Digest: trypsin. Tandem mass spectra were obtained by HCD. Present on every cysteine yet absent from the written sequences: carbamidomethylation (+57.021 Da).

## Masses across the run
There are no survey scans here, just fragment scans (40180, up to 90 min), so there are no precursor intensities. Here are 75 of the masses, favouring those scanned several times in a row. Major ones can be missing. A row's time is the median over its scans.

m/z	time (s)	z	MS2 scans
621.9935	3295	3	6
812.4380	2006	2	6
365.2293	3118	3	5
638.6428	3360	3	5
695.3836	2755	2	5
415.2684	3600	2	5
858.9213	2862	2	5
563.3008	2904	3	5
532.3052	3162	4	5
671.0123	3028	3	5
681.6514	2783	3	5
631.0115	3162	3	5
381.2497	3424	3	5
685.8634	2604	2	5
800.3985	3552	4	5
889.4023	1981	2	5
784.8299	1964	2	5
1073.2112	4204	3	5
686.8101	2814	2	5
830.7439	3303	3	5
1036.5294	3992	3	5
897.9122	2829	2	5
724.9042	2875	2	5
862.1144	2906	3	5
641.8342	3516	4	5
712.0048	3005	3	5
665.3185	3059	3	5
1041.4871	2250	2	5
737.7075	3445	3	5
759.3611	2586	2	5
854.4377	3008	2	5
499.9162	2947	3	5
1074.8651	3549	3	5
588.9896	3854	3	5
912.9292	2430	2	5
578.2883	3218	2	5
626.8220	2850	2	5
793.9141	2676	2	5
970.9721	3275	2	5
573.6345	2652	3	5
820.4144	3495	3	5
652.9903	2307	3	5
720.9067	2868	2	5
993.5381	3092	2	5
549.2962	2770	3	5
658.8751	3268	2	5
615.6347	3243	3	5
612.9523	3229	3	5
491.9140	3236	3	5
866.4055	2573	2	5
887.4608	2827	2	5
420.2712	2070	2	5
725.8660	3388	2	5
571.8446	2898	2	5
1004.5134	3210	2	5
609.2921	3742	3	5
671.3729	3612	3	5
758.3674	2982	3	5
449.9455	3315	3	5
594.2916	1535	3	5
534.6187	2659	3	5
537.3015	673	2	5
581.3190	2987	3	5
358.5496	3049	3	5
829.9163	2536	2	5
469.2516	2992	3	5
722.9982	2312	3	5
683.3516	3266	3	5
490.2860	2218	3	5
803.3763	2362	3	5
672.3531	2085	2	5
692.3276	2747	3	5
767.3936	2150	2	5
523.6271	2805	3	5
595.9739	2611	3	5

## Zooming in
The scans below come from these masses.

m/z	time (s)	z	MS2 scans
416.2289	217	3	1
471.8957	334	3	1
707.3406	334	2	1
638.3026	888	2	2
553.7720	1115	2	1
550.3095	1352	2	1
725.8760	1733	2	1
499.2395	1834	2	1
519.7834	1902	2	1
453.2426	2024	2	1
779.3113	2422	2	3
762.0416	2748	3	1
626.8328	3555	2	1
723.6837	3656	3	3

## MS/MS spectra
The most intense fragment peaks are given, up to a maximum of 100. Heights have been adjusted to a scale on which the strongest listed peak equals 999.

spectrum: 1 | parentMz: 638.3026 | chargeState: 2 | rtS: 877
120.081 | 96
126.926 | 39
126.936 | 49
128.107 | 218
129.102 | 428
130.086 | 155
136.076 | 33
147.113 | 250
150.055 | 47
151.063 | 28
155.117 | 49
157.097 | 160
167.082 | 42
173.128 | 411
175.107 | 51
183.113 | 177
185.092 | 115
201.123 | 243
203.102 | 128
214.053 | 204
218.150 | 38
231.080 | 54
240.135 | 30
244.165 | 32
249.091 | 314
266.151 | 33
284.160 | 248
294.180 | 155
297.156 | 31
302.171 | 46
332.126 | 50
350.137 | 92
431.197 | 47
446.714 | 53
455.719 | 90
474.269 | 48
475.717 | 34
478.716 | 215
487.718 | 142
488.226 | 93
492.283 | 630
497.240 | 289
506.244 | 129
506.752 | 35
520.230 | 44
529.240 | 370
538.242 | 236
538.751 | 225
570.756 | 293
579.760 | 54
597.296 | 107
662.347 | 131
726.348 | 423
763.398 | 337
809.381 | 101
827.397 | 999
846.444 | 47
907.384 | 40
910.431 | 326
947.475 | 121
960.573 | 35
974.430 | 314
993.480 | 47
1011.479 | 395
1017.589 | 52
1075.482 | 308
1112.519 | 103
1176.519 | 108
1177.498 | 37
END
Best hit: VTTM[Oxidation]TSM[Oxidation]PTFK
Assignment confidence: firm
Alternatives: none in contention
Fragment ions:
y1: 147.113
y2: 294.180
y4: 492.283
y6: 726.348
y7: 827.397
y8: 974.430
y8 2+: 487.718
y9: 1075.482
y9 2+: 538.242
y10: 1176.519
b2: 201.123
b3: 302.171
y1-H2O: 129.102
y1-NH3: 130.086
y4-H2O: 474.269
y6-CH4SO: 662.347
y7-CH4SO: 763.398
y7-H2O: 809.381
y8-CH4SO: 910.431
y8-CH4SO 2+: 455.719
y8-H2O 2+: 478.716
y9-CH4SO: 1011.479
y9-CH4SO 2+: 506.244
y9-H2O 2+: 529.240
y10-CH4SO: 1112.519
y10-H2O 2+: 579.760
b2-H2O: 183.113
b3-H2O: 284.160
b4-H2O: 431.197
a2: 173.128
TT-CO internal: 175.107
TT-H2O internal: 185.092
TT internal: 203.102
TM[Oxidation]-H2O internal: 231.080
TM[Oxidation] internal: 249.091
SM[Oxidation]P internal: 332.126
TTM[Oxidation] internal: 350.137
F immonium: 120.081

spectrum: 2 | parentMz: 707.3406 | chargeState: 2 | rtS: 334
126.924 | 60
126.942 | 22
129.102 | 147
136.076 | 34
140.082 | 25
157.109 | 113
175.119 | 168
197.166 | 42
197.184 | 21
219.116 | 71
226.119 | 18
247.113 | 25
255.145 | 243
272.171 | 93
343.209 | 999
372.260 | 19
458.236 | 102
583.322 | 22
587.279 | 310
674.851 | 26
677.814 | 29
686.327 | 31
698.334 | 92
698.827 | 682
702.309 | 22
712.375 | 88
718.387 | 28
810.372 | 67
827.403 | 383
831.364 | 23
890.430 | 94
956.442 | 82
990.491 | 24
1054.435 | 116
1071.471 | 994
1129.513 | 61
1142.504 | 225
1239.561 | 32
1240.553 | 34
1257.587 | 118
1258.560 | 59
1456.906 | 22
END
Best hit: RQALNEDEDAPR
Assignment confidence: firm
Alternatives: none in contention
Fragment ions:
y1: 175.119
y2: 272.171
y3: 343.209
y4: 458.236
y5: 587.279
y6: 702.309
y10: 1129.513
b6: 712.375
b7: 827.403
b8: 956.442
b9: 1071.471
b10: 1142.504
b11: 1239.561
y1-H2O: 157.109
y2-NH3: 255.145
y11-NH3: 1240.553
b7-NH3: 810.372
b9-NH3: 1054.435
parent-H2O 2+: 698.334
parent-NH3 2+: 698.827

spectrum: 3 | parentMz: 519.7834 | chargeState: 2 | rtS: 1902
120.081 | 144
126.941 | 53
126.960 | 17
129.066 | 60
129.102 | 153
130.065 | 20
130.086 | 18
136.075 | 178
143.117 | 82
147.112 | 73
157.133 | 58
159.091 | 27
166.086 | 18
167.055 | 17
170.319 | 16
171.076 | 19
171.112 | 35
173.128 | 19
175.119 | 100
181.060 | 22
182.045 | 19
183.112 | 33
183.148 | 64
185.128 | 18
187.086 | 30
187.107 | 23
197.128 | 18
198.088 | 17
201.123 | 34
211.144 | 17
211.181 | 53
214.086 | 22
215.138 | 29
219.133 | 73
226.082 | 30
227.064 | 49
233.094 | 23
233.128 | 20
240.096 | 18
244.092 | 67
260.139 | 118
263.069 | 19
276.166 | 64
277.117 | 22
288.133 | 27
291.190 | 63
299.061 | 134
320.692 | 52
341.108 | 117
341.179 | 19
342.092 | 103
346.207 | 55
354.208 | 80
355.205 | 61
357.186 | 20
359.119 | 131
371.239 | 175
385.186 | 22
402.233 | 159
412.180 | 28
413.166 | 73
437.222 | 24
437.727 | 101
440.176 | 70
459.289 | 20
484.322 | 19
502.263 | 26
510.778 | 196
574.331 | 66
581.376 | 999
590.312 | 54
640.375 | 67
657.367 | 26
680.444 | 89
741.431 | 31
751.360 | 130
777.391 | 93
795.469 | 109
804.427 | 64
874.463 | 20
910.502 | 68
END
Best hit: QDDVPLPVR
Assignment confidence: firm
Alternatives: none in contention
Fragment ions:
y1: 175.119
y3: 371.239
y4: 484.322
y5: 581.376
y5 2+: 291.190
y6: 680.444
y7: 795.469
y8: 910.502
b2: 244.092
b3: 359.119
b2-H2O: 226.082
b2-NH3: 227.064
b3-H2O: 341.108
b3-NH3: 342.092
b4-H2O: 440.176
parent-H2O 2+: 510.778
PL-CO internal: 183.148
VP internal: 197.128
PL internal: 211.144

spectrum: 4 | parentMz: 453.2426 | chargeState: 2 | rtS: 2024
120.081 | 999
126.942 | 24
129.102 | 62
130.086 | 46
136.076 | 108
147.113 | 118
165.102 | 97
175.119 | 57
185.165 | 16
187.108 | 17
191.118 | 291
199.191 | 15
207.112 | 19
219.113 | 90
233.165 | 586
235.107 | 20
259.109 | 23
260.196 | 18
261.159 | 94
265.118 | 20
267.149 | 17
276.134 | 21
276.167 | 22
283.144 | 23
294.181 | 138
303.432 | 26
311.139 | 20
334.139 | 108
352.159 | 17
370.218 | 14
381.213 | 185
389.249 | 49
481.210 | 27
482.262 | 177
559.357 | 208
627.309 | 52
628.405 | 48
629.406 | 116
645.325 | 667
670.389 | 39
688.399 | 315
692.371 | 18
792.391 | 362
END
Best hit: LFYTSFK
Assignment confidence: firm
Alternatives: none in contention
Fragment ions:
y1: 147.113
y2: 294.181
y3: 381.213
y4: 482.262
y5: 645.325
y6: 792.391
b2: 261.159
y1-H2O: 129.102
y1-NH3: 130.086
y5-H2O: 627.309
a2: 233.165
SF-CO internal: 207.112
SF internal: 235.107
YT internal: 265.118
FY-CO internal: 283.144
FY internal: 311.139
F immonium: 120.081
Y immonium: 136.076

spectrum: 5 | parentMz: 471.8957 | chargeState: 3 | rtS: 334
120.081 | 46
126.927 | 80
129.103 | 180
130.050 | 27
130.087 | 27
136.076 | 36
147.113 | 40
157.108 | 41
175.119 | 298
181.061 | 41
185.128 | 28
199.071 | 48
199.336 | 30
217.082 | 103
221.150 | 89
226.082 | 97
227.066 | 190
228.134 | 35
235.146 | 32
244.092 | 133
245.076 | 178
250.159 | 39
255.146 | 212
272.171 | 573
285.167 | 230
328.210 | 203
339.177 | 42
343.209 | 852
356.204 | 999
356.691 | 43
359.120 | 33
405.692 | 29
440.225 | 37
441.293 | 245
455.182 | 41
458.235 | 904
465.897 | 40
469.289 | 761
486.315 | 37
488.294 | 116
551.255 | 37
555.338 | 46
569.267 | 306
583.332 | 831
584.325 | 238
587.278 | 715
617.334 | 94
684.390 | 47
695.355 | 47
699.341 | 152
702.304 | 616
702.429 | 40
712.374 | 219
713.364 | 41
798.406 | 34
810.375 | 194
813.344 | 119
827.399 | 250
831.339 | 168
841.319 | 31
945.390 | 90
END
Same neutral mass as scan 2, at another charge and at about the same time. Shared peaks include that scan's b6, b7, y1, y2, y3, y4, y5 and y6.
Best hit: RQALNEDEDAPR
Assignment confidence: firm
Alternatives: none in contention
Fragment ions:
y1: 175.119
y2: 272.171
y3: 343.209
y4: 458.235
y5: 587.278
y6: 702.304
y8: 945.390
b2: 285.167
b3: 356.204
b4: 469.289
b4 2+: 235.146
b5: 583.332
b6: 712.374
b6 2+: 356.691
b7: 827.399
y1-H2O: 157.108
y2-NH3: 255.146
y4-H2O: 440.225
y5-H2O: 569.267
y7-H2O: 813.344
b3-NH3: 339.177
b7-NH3: 810.375
b7-NH3 2+: 405.692
a3: 328.210
a4: 441.293
a5: 555.338
parent-H2O 3+: 465.897
AL internal: 185.128
ED-CO internal: 217.082
NE-H2O internal: 226.082
ED-H2O internal: 227.066
LN internal: 228.134
NE internal: 244.092
ED internal: 245.076
NED internal: 359.120

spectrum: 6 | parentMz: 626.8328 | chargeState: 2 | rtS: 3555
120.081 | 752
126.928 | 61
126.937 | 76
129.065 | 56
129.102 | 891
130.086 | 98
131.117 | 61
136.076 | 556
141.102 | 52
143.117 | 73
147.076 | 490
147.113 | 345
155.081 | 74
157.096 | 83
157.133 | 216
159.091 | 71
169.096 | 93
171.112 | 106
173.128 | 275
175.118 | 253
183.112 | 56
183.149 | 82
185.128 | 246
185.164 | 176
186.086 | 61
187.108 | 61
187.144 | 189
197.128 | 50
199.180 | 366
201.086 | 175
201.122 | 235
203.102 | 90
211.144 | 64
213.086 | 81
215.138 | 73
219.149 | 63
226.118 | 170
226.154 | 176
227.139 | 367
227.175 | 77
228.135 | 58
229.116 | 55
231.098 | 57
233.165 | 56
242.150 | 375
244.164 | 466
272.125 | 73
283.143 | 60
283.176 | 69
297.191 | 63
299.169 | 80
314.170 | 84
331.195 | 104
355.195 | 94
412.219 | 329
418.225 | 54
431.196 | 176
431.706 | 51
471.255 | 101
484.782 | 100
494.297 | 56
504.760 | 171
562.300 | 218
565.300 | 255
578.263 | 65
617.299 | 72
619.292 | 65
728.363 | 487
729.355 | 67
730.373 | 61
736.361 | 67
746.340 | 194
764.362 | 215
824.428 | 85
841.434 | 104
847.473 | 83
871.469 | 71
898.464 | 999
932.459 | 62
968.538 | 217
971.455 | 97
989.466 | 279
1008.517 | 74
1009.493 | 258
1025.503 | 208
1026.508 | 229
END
Best hit: [Acetyl]-ALQGIYFSSPK
Assignment confidence: firm
Alternatives: none in contention
Fragment ions:
y1: 147.113
y2: 244.164
y3: 331.195
y4: 418.225
y5: 565.300
y6: 728.363
y7: 841.434
y8: 898.464
y9: 1026.508
b2: 227.139
b3: 355.195
b4: 412.219
b9: 1009.493
y1-H2O: 129.102
y1-NH3: 130.086
y2-H2O: 226.154
y3-NH3: 314.170
y7-NH3: 824.428
y9-H2O: 1008.517
y9-H2O 2+: 504.760
SSP internal: 272.125
LQG internal: 299.169
F immonium: 120.081
Y immonium: 136.076

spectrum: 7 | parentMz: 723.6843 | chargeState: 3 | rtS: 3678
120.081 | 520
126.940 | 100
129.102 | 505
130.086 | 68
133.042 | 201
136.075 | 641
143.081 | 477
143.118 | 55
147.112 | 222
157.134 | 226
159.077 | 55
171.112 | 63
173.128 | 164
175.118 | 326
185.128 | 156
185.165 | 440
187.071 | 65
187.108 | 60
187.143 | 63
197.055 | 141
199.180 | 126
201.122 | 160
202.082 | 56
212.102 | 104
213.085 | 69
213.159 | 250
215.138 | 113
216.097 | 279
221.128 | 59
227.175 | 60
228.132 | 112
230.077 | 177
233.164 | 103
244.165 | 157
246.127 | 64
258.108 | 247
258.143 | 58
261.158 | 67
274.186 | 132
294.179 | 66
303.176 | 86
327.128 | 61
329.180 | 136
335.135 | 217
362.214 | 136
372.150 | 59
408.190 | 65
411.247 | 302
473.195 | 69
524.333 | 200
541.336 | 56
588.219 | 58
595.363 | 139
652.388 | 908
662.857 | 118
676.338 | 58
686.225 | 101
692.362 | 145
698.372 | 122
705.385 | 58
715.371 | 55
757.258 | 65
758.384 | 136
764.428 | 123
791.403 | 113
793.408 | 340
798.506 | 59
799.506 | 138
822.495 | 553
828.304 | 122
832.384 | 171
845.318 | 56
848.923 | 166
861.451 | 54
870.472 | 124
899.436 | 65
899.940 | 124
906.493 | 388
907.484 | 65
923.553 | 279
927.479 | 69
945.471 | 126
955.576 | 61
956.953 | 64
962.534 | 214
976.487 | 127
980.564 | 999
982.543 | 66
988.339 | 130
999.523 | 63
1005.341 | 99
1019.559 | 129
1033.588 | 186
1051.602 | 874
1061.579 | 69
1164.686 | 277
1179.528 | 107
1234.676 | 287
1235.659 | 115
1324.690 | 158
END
Best hit: AADNTDDAACIAGTVAGALHVR
Assignment confidence: firm
Alternatives: none in contention
Fragment ions:
y1: 175.118
y2: 274.186
y3: 411.247
y4: 524.333
y5: 595.363
y6: 652.388
y7 2+: 362.214
y8: 822.495
y9: 923.553
y10: 980.564
y11: 1051.602
y12: 1164.686
y13: 1324.690
y13 2+: 662.857
y14 2+: 698.372
y16 2+: 791.403
y17 2+: 848.923
y18 2+: 899.436
b2: 143.081
b3: 258.108
b4: 372.150
b5: 473.195
b6: 588.219
b9: 845.318
b10: 1005.341
y10-H2O: 962.534
y11-H2O: 1033.588
b7-NH3: 686.225
b8-NH3: 757.258
b9-NH3: 828.304
b10-NH3: 988.339
VA-CO internal: 143.118
IA-CO internal: 157.134
GT internal: 159.077
VA internal: 171.112
TV-CO internal: 173.128
IA internal: 185.128
AD internal: 187.071
TV internal: 201.122
DN-CO internal: 202.082
NT internal: 216.097
VAG internal: 228.132
DN internal: 230.077
GTV internal: 258.143
AGTV internal: 329.180
C(cam) immonium: 133.042
y18 2+ M+1: 899.940

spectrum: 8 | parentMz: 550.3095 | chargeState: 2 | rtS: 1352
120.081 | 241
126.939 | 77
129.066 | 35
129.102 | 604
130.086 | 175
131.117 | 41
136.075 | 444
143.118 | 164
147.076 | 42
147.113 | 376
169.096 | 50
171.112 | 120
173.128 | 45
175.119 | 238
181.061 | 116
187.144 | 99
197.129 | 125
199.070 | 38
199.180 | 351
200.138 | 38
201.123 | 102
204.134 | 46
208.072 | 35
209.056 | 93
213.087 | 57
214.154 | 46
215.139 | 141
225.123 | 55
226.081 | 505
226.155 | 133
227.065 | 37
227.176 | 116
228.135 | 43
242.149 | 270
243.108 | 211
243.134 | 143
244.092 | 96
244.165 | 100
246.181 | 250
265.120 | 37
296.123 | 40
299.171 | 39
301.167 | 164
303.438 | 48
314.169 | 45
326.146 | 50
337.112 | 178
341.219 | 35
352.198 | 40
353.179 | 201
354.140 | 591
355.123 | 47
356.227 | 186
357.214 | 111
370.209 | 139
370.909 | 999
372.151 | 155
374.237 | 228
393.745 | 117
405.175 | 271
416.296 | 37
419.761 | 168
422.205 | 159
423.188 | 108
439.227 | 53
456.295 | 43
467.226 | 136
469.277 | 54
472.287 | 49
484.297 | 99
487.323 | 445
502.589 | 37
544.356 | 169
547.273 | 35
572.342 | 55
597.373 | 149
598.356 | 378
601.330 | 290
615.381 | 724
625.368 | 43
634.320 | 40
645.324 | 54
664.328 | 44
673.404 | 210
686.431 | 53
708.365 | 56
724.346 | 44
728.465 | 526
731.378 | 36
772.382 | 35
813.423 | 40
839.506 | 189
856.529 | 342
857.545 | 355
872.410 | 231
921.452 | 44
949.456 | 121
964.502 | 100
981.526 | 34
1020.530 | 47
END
Best hit: ENQIQLQVK
Assignment confidence: firm
Alternatives: none in contention
Fragment ions:
y1: 147.113
y2: 246.181
y3: 374.237
y4: 487.323
y4 2+: 244.165
y5: 615.381
y6: 728.465
y7: 856.529
b2: 244.092
b3: 372.151
y1-H2O: 129.102
y1-NH3: 130.086
y3-NH3: 357.214
y5-NH3: 598.356
y6-NH3 2+: 356.227
b2-H2O: 226.081
b2-NH3: 227.065
b3-H2O: 354.140
b3-NH3: 355.123
b4-H2O: 467.226
b6-H2O: 708.365
LQV internal: 341.219
QIQ internal: 370.209
QLQV internal: 469.277

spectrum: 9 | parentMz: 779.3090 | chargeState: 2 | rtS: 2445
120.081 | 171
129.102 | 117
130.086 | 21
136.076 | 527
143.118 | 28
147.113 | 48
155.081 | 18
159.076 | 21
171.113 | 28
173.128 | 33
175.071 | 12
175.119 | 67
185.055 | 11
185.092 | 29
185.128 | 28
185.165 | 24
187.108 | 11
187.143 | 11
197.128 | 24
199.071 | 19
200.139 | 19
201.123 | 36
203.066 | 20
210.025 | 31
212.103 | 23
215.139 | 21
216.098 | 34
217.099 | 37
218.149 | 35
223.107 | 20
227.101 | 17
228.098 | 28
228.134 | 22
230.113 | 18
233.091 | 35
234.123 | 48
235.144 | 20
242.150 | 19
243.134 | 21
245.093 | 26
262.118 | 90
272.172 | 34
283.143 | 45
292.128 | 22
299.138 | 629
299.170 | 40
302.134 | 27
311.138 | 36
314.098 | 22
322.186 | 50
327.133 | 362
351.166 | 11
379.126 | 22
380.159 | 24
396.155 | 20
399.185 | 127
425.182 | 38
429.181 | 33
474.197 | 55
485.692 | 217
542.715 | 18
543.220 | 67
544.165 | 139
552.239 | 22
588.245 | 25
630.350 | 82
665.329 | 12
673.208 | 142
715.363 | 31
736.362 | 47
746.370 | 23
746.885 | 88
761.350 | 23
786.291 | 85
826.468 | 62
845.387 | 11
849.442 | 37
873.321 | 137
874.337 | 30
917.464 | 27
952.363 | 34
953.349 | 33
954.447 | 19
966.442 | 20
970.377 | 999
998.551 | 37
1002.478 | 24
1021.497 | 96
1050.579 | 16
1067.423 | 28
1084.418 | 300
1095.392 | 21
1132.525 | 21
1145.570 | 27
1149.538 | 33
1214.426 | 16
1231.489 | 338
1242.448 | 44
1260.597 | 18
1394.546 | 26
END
Best hit: none found

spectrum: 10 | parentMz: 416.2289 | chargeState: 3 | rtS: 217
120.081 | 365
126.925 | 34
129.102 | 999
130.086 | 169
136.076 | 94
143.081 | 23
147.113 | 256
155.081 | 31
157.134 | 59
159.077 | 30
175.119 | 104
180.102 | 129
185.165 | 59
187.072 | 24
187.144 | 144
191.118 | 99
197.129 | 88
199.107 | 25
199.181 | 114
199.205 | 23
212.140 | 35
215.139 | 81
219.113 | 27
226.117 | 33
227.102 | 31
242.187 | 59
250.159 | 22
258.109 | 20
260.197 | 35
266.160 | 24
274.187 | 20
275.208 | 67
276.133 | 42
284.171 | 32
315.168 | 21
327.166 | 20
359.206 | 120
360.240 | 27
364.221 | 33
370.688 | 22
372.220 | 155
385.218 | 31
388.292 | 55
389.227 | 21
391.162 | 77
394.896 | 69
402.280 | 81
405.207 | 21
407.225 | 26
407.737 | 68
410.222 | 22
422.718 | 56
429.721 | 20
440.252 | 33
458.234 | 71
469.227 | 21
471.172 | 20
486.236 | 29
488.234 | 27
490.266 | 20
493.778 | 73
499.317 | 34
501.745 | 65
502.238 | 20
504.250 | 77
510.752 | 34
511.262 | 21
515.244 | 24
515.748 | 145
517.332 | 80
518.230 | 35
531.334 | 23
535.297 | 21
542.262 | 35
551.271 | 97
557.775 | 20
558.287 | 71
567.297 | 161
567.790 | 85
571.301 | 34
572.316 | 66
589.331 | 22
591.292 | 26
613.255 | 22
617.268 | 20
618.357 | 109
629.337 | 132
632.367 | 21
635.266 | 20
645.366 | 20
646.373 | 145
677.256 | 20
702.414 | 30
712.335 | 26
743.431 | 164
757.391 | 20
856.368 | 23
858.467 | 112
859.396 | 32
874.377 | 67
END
Best hit: LM[Oxidation]KDPEELKK
Assignment confidence: firm
Alternatives: none in contention
Fragment ions:
y1: 147.113
y2: 275.208
y3: 388.292
y4: 517.332
y5: 646.373
y6: 743.431
y6 2+: 372.220
y7: 858.467
y8 2+: 493.778
y9 2+: 567.297
b3: 389.227
b4: 504.250
b7: 859.396
y1-H2O: 129.102
y1-NH3: 130.086
y4-H2O: 499.317
y9-CH4SO 2+: 535.297
y9-H2O 2+: 558.287
b2-CH4SO: 197.129
b4-CH4SO: 440.252
b4-H2O: 486.236
b6-H2O: 712.335
parent-CH4SO 3+: 394.896
parent-H2O 3+: 410.222
M[Oxidation]KD internal: 391.162
PEEL internal: 469.227
DPEE internal: 471.172

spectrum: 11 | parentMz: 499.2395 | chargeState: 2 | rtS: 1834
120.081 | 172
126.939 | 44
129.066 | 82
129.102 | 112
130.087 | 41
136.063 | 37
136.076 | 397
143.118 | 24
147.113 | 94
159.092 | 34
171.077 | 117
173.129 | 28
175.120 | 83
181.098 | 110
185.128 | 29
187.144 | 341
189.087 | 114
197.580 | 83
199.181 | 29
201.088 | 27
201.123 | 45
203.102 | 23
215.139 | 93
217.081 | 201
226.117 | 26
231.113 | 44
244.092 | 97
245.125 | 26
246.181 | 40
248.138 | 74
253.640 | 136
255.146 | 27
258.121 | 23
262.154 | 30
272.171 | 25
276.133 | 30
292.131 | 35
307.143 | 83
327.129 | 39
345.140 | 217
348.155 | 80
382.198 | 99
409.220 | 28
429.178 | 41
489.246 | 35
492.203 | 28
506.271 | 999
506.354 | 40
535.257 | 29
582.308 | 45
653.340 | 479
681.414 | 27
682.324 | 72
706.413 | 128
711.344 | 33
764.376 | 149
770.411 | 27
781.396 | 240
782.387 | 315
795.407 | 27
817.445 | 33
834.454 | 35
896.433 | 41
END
Best hit: TDQFPFSR
Assignment confidence: firm
Alternatives: none in contention
Fragment ions:
y1: 175.120
y2: 262.154
y3: 409.220
y4: 506.271
y4 2+: 253.640
y5: 653.340
y6: 781.396
y7: 896.433
b2: 217.081
b3: 345.140
b4: 492.203
y2-NH3: 245.125
y4-NH3: 489.246
y6-NH3: 764.376
y6-H2O 2+: 382.198
b3-H2O: 327.129
a2: 189.087
DQ internal: 244.092
QF-CO internal: 248.138
QF internal: 276.133
F immonium: 120.081

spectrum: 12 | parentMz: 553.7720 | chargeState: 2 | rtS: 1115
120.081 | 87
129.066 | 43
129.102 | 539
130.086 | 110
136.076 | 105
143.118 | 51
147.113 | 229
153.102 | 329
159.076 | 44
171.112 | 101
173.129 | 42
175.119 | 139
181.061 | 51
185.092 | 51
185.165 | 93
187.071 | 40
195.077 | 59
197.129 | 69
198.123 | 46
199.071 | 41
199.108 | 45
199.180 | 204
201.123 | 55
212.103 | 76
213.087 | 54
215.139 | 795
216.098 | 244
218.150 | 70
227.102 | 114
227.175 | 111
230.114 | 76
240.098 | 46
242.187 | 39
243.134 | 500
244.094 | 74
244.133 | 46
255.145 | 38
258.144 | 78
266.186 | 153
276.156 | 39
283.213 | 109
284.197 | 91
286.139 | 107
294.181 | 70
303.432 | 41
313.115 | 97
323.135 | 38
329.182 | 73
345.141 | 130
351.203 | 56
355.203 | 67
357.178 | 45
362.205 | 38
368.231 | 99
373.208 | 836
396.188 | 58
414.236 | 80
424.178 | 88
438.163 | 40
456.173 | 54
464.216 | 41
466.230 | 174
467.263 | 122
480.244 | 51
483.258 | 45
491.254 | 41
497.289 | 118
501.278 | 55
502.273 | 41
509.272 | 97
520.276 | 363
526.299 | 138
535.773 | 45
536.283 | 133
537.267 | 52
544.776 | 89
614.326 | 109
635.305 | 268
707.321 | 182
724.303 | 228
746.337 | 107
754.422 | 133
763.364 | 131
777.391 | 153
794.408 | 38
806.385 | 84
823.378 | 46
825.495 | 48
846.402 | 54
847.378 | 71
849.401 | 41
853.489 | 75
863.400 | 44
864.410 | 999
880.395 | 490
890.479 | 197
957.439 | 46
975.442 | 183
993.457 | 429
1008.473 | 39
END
Best hit: IETQDFPEK
Assignment confidence: firm
Alternatives: none in contention
Fragment ions:
y1: 147.113
y2: 276.156
y3: 373.208
y4: 520.276
y5: 635.305
y6: 763.364
y7: 864.410
y8: 993.457
b2: 243.134
y1-H2O: 129.102
y1-NH3: 130.086
y2-H2O: 258.144
y6-NH3: 746.337
y7-H2O: 846.402
y7-NH3: 847.378
y8-H2O: 975.442
a2: 215.139
PE-CO internal: 199.108
TQ-H2O internal: 212.103
QD-CO internal: 216.098
PE internal: 227.102
TQ internal: 230.114
QD internal: 244.094
TQD internal: 345.141
F immonium: 120.081

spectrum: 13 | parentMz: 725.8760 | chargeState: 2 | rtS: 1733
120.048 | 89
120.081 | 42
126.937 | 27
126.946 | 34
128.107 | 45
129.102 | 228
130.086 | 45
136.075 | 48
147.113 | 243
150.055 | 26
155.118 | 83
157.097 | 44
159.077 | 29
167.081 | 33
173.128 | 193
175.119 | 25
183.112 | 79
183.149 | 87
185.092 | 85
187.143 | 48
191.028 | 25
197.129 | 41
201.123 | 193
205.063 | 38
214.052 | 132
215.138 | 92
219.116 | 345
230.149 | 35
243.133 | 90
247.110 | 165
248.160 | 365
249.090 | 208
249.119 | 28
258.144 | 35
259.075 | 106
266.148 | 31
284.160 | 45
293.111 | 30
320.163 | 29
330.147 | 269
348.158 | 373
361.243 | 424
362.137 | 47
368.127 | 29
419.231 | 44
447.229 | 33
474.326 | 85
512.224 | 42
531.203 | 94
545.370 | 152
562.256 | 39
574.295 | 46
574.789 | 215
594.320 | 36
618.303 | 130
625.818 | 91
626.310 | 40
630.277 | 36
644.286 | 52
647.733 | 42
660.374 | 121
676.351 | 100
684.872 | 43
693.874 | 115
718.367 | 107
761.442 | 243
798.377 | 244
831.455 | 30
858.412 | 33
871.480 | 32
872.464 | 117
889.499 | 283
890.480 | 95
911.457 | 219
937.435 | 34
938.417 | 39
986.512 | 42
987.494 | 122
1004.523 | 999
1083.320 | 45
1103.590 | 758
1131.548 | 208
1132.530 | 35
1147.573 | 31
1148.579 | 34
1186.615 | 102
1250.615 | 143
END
Best hit: VTM[Oxidation]VDQTDAILTK
Assignment confidence: firm
Alternatives: none in contention
Fragment ions:
y1: 147.113
y2: 248.160
y3: 361.243
y4: 474.326
y5: 545.370
y7: 761.442
y8: 889.499
y9: 1004.523
y10: 1103.590
y11: 1250.615
y11 2+: 625.818
y12 2+: 676.351
b2: 201.123
b3: 348.158
b4: 447.229
b5: 562.256
y1-H2O: 129.102
y1-NH3: 130.086
y2-H2O: 230.149
y8-H2O: 871.480
y8-NH3: 872.464
y9-H2O: 986.512
y9-NH3: 987.494
b2-H2O: 183.112
b3-CH4SO: 284.160
b3-H2O: 330.147
b6-CH4SO: 626.310
a2: 173.128
a3: 320.163
a4: 419.231
parent-CH4SO 2+: 693.874
LT-CO internal: 187.143
LT-H2O internal: 197.129
LT internal: 215.138
M[Oxidation]V-CO internal: 219.116
M[Oxidation]V internal: 247.110
TM[Oxidation] internal: 249.090
M[Oxidation]VD internal: 362.137

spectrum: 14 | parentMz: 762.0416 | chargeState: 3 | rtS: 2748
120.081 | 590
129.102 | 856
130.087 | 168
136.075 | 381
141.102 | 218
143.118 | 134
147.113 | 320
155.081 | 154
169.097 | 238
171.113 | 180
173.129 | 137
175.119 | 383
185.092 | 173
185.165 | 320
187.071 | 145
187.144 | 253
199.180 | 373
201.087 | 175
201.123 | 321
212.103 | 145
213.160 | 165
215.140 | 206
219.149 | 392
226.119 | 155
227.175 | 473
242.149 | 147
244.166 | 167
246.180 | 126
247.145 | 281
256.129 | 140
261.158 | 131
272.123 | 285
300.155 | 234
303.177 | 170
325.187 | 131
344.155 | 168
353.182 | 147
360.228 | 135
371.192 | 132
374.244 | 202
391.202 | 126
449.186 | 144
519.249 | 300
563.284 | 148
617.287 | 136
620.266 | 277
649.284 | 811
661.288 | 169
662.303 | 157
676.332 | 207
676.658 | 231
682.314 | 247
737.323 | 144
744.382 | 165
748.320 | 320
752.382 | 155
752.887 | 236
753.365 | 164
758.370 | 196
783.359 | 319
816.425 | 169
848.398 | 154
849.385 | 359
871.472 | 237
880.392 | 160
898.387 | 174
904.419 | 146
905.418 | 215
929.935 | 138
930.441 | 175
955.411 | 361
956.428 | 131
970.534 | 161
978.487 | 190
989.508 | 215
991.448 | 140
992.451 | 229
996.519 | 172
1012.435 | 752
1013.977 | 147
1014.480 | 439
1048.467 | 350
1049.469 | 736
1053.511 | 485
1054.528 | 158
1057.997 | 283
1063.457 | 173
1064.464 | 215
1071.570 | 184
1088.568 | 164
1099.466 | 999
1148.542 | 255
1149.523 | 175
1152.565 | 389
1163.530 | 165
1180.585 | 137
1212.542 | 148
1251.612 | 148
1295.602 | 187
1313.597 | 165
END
Best hit: IKNSEADLVTLSGGDTYSAGER via the M+1 peak
Assignment confidence: firm
Alternatives: none in contention
Fragment ions:
y1: 175.119
y5: 519.249
y6: 682.314
y7: 783.359
y8: 898.387
y9: 955.411
y10: 1012.435
y11: 1099.466
y12: 1212.542
y13: 1313.597
b7: 758.370
b9: 970.534
b10: 1071.570
y3-NH3: 344.155
y13-H2O: 1295.602
b10-NH3: 1054.528
ADL internal: 300.155
Y immonium: 136.075

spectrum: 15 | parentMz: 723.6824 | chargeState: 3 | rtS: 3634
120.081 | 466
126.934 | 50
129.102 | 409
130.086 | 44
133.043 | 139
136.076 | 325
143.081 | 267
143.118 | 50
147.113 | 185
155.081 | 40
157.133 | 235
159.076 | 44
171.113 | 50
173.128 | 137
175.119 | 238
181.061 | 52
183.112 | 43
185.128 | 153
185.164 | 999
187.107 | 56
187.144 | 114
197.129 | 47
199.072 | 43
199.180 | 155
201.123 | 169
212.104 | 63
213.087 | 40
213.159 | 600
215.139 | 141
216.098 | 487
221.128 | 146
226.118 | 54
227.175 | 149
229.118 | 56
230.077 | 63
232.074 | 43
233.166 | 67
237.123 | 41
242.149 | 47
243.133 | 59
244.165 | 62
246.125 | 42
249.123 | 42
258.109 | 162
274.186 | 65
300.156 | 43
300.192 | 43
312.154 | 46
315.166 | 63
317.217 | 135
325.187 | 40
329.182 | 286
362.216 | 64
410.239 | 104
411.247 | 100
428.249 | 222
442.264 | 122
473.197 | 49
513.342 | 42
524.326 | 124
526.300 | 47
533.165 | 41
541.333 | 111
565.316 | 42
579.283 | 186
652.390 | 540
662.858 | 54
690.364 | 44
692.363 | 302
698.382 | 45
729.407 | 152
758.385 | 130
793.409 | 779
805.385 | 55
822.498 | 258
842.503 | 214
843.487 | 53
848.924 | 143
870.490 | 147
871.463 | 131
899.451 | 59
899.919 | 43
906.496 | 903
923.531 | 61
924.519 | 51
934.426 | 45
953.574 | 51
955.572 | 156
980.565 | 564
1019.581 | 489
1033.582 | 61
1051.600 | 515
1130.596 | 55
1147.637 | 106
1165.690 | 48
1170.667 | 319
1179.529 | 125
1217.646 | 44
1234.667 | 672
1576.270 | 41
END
Same precursor as scan 7. Recurring here: that scan's y7 2+, y8, y10, y11, y13 2+, y14 2+, y17 2+ and y18 2+.
Best hit: AADNTDDAACIAGTVAGALHVR
Assignment confidence: firm
Alternatives: none in contention
Fragment ions:
y1: 175.119
y2: 274.186
y3: 411.247
y4: 524.326
y6: 652.390
y7 2+: 362.216
y8: 822.498
y9: 923.531
y10: 980.565
y11: 1051.600
y11 2+: 526.300
y13 2+: 662.858
y14 2+: 698.382
y17 2+: 848.924
y18 2+: 899.451
b2: 143.081
b3: 258.109
b5: 473.197
y11-H2O: 1033.582
y12-NH3: 1147.637
IAG internal: 242.149
AGTV internal: 329.182
C(cam) immonium: 133.043

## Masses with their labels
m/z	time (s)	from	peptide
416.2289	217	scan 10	LM[Oxidation]KDPEELKK
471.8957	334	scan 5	RQALNEDEDAPR
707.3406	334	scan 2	RQALNEDEDAPR
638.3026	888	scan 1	VTTM[Oxidation]TSM[Oxidation]PTFK
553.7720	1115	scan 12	IETQDFPEK
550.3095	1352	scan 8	ENQIQLQVK
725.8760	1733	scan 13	VTM[Oxidation]VDQTDAILTK
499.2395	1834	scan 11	TDQFPFSR
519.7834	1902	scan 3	QDDVPLPVR
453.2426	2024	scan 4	LFYTSFK
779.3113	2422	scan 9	unassigned
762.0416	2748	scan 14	IKNSEADLVTLSGGDTYSAGER via the M+1 peak
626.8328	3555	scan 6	[Acetyl]-ALQGIYFSSPK
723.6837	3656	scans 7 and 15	AADNTDDAACIAGTVAGALHVR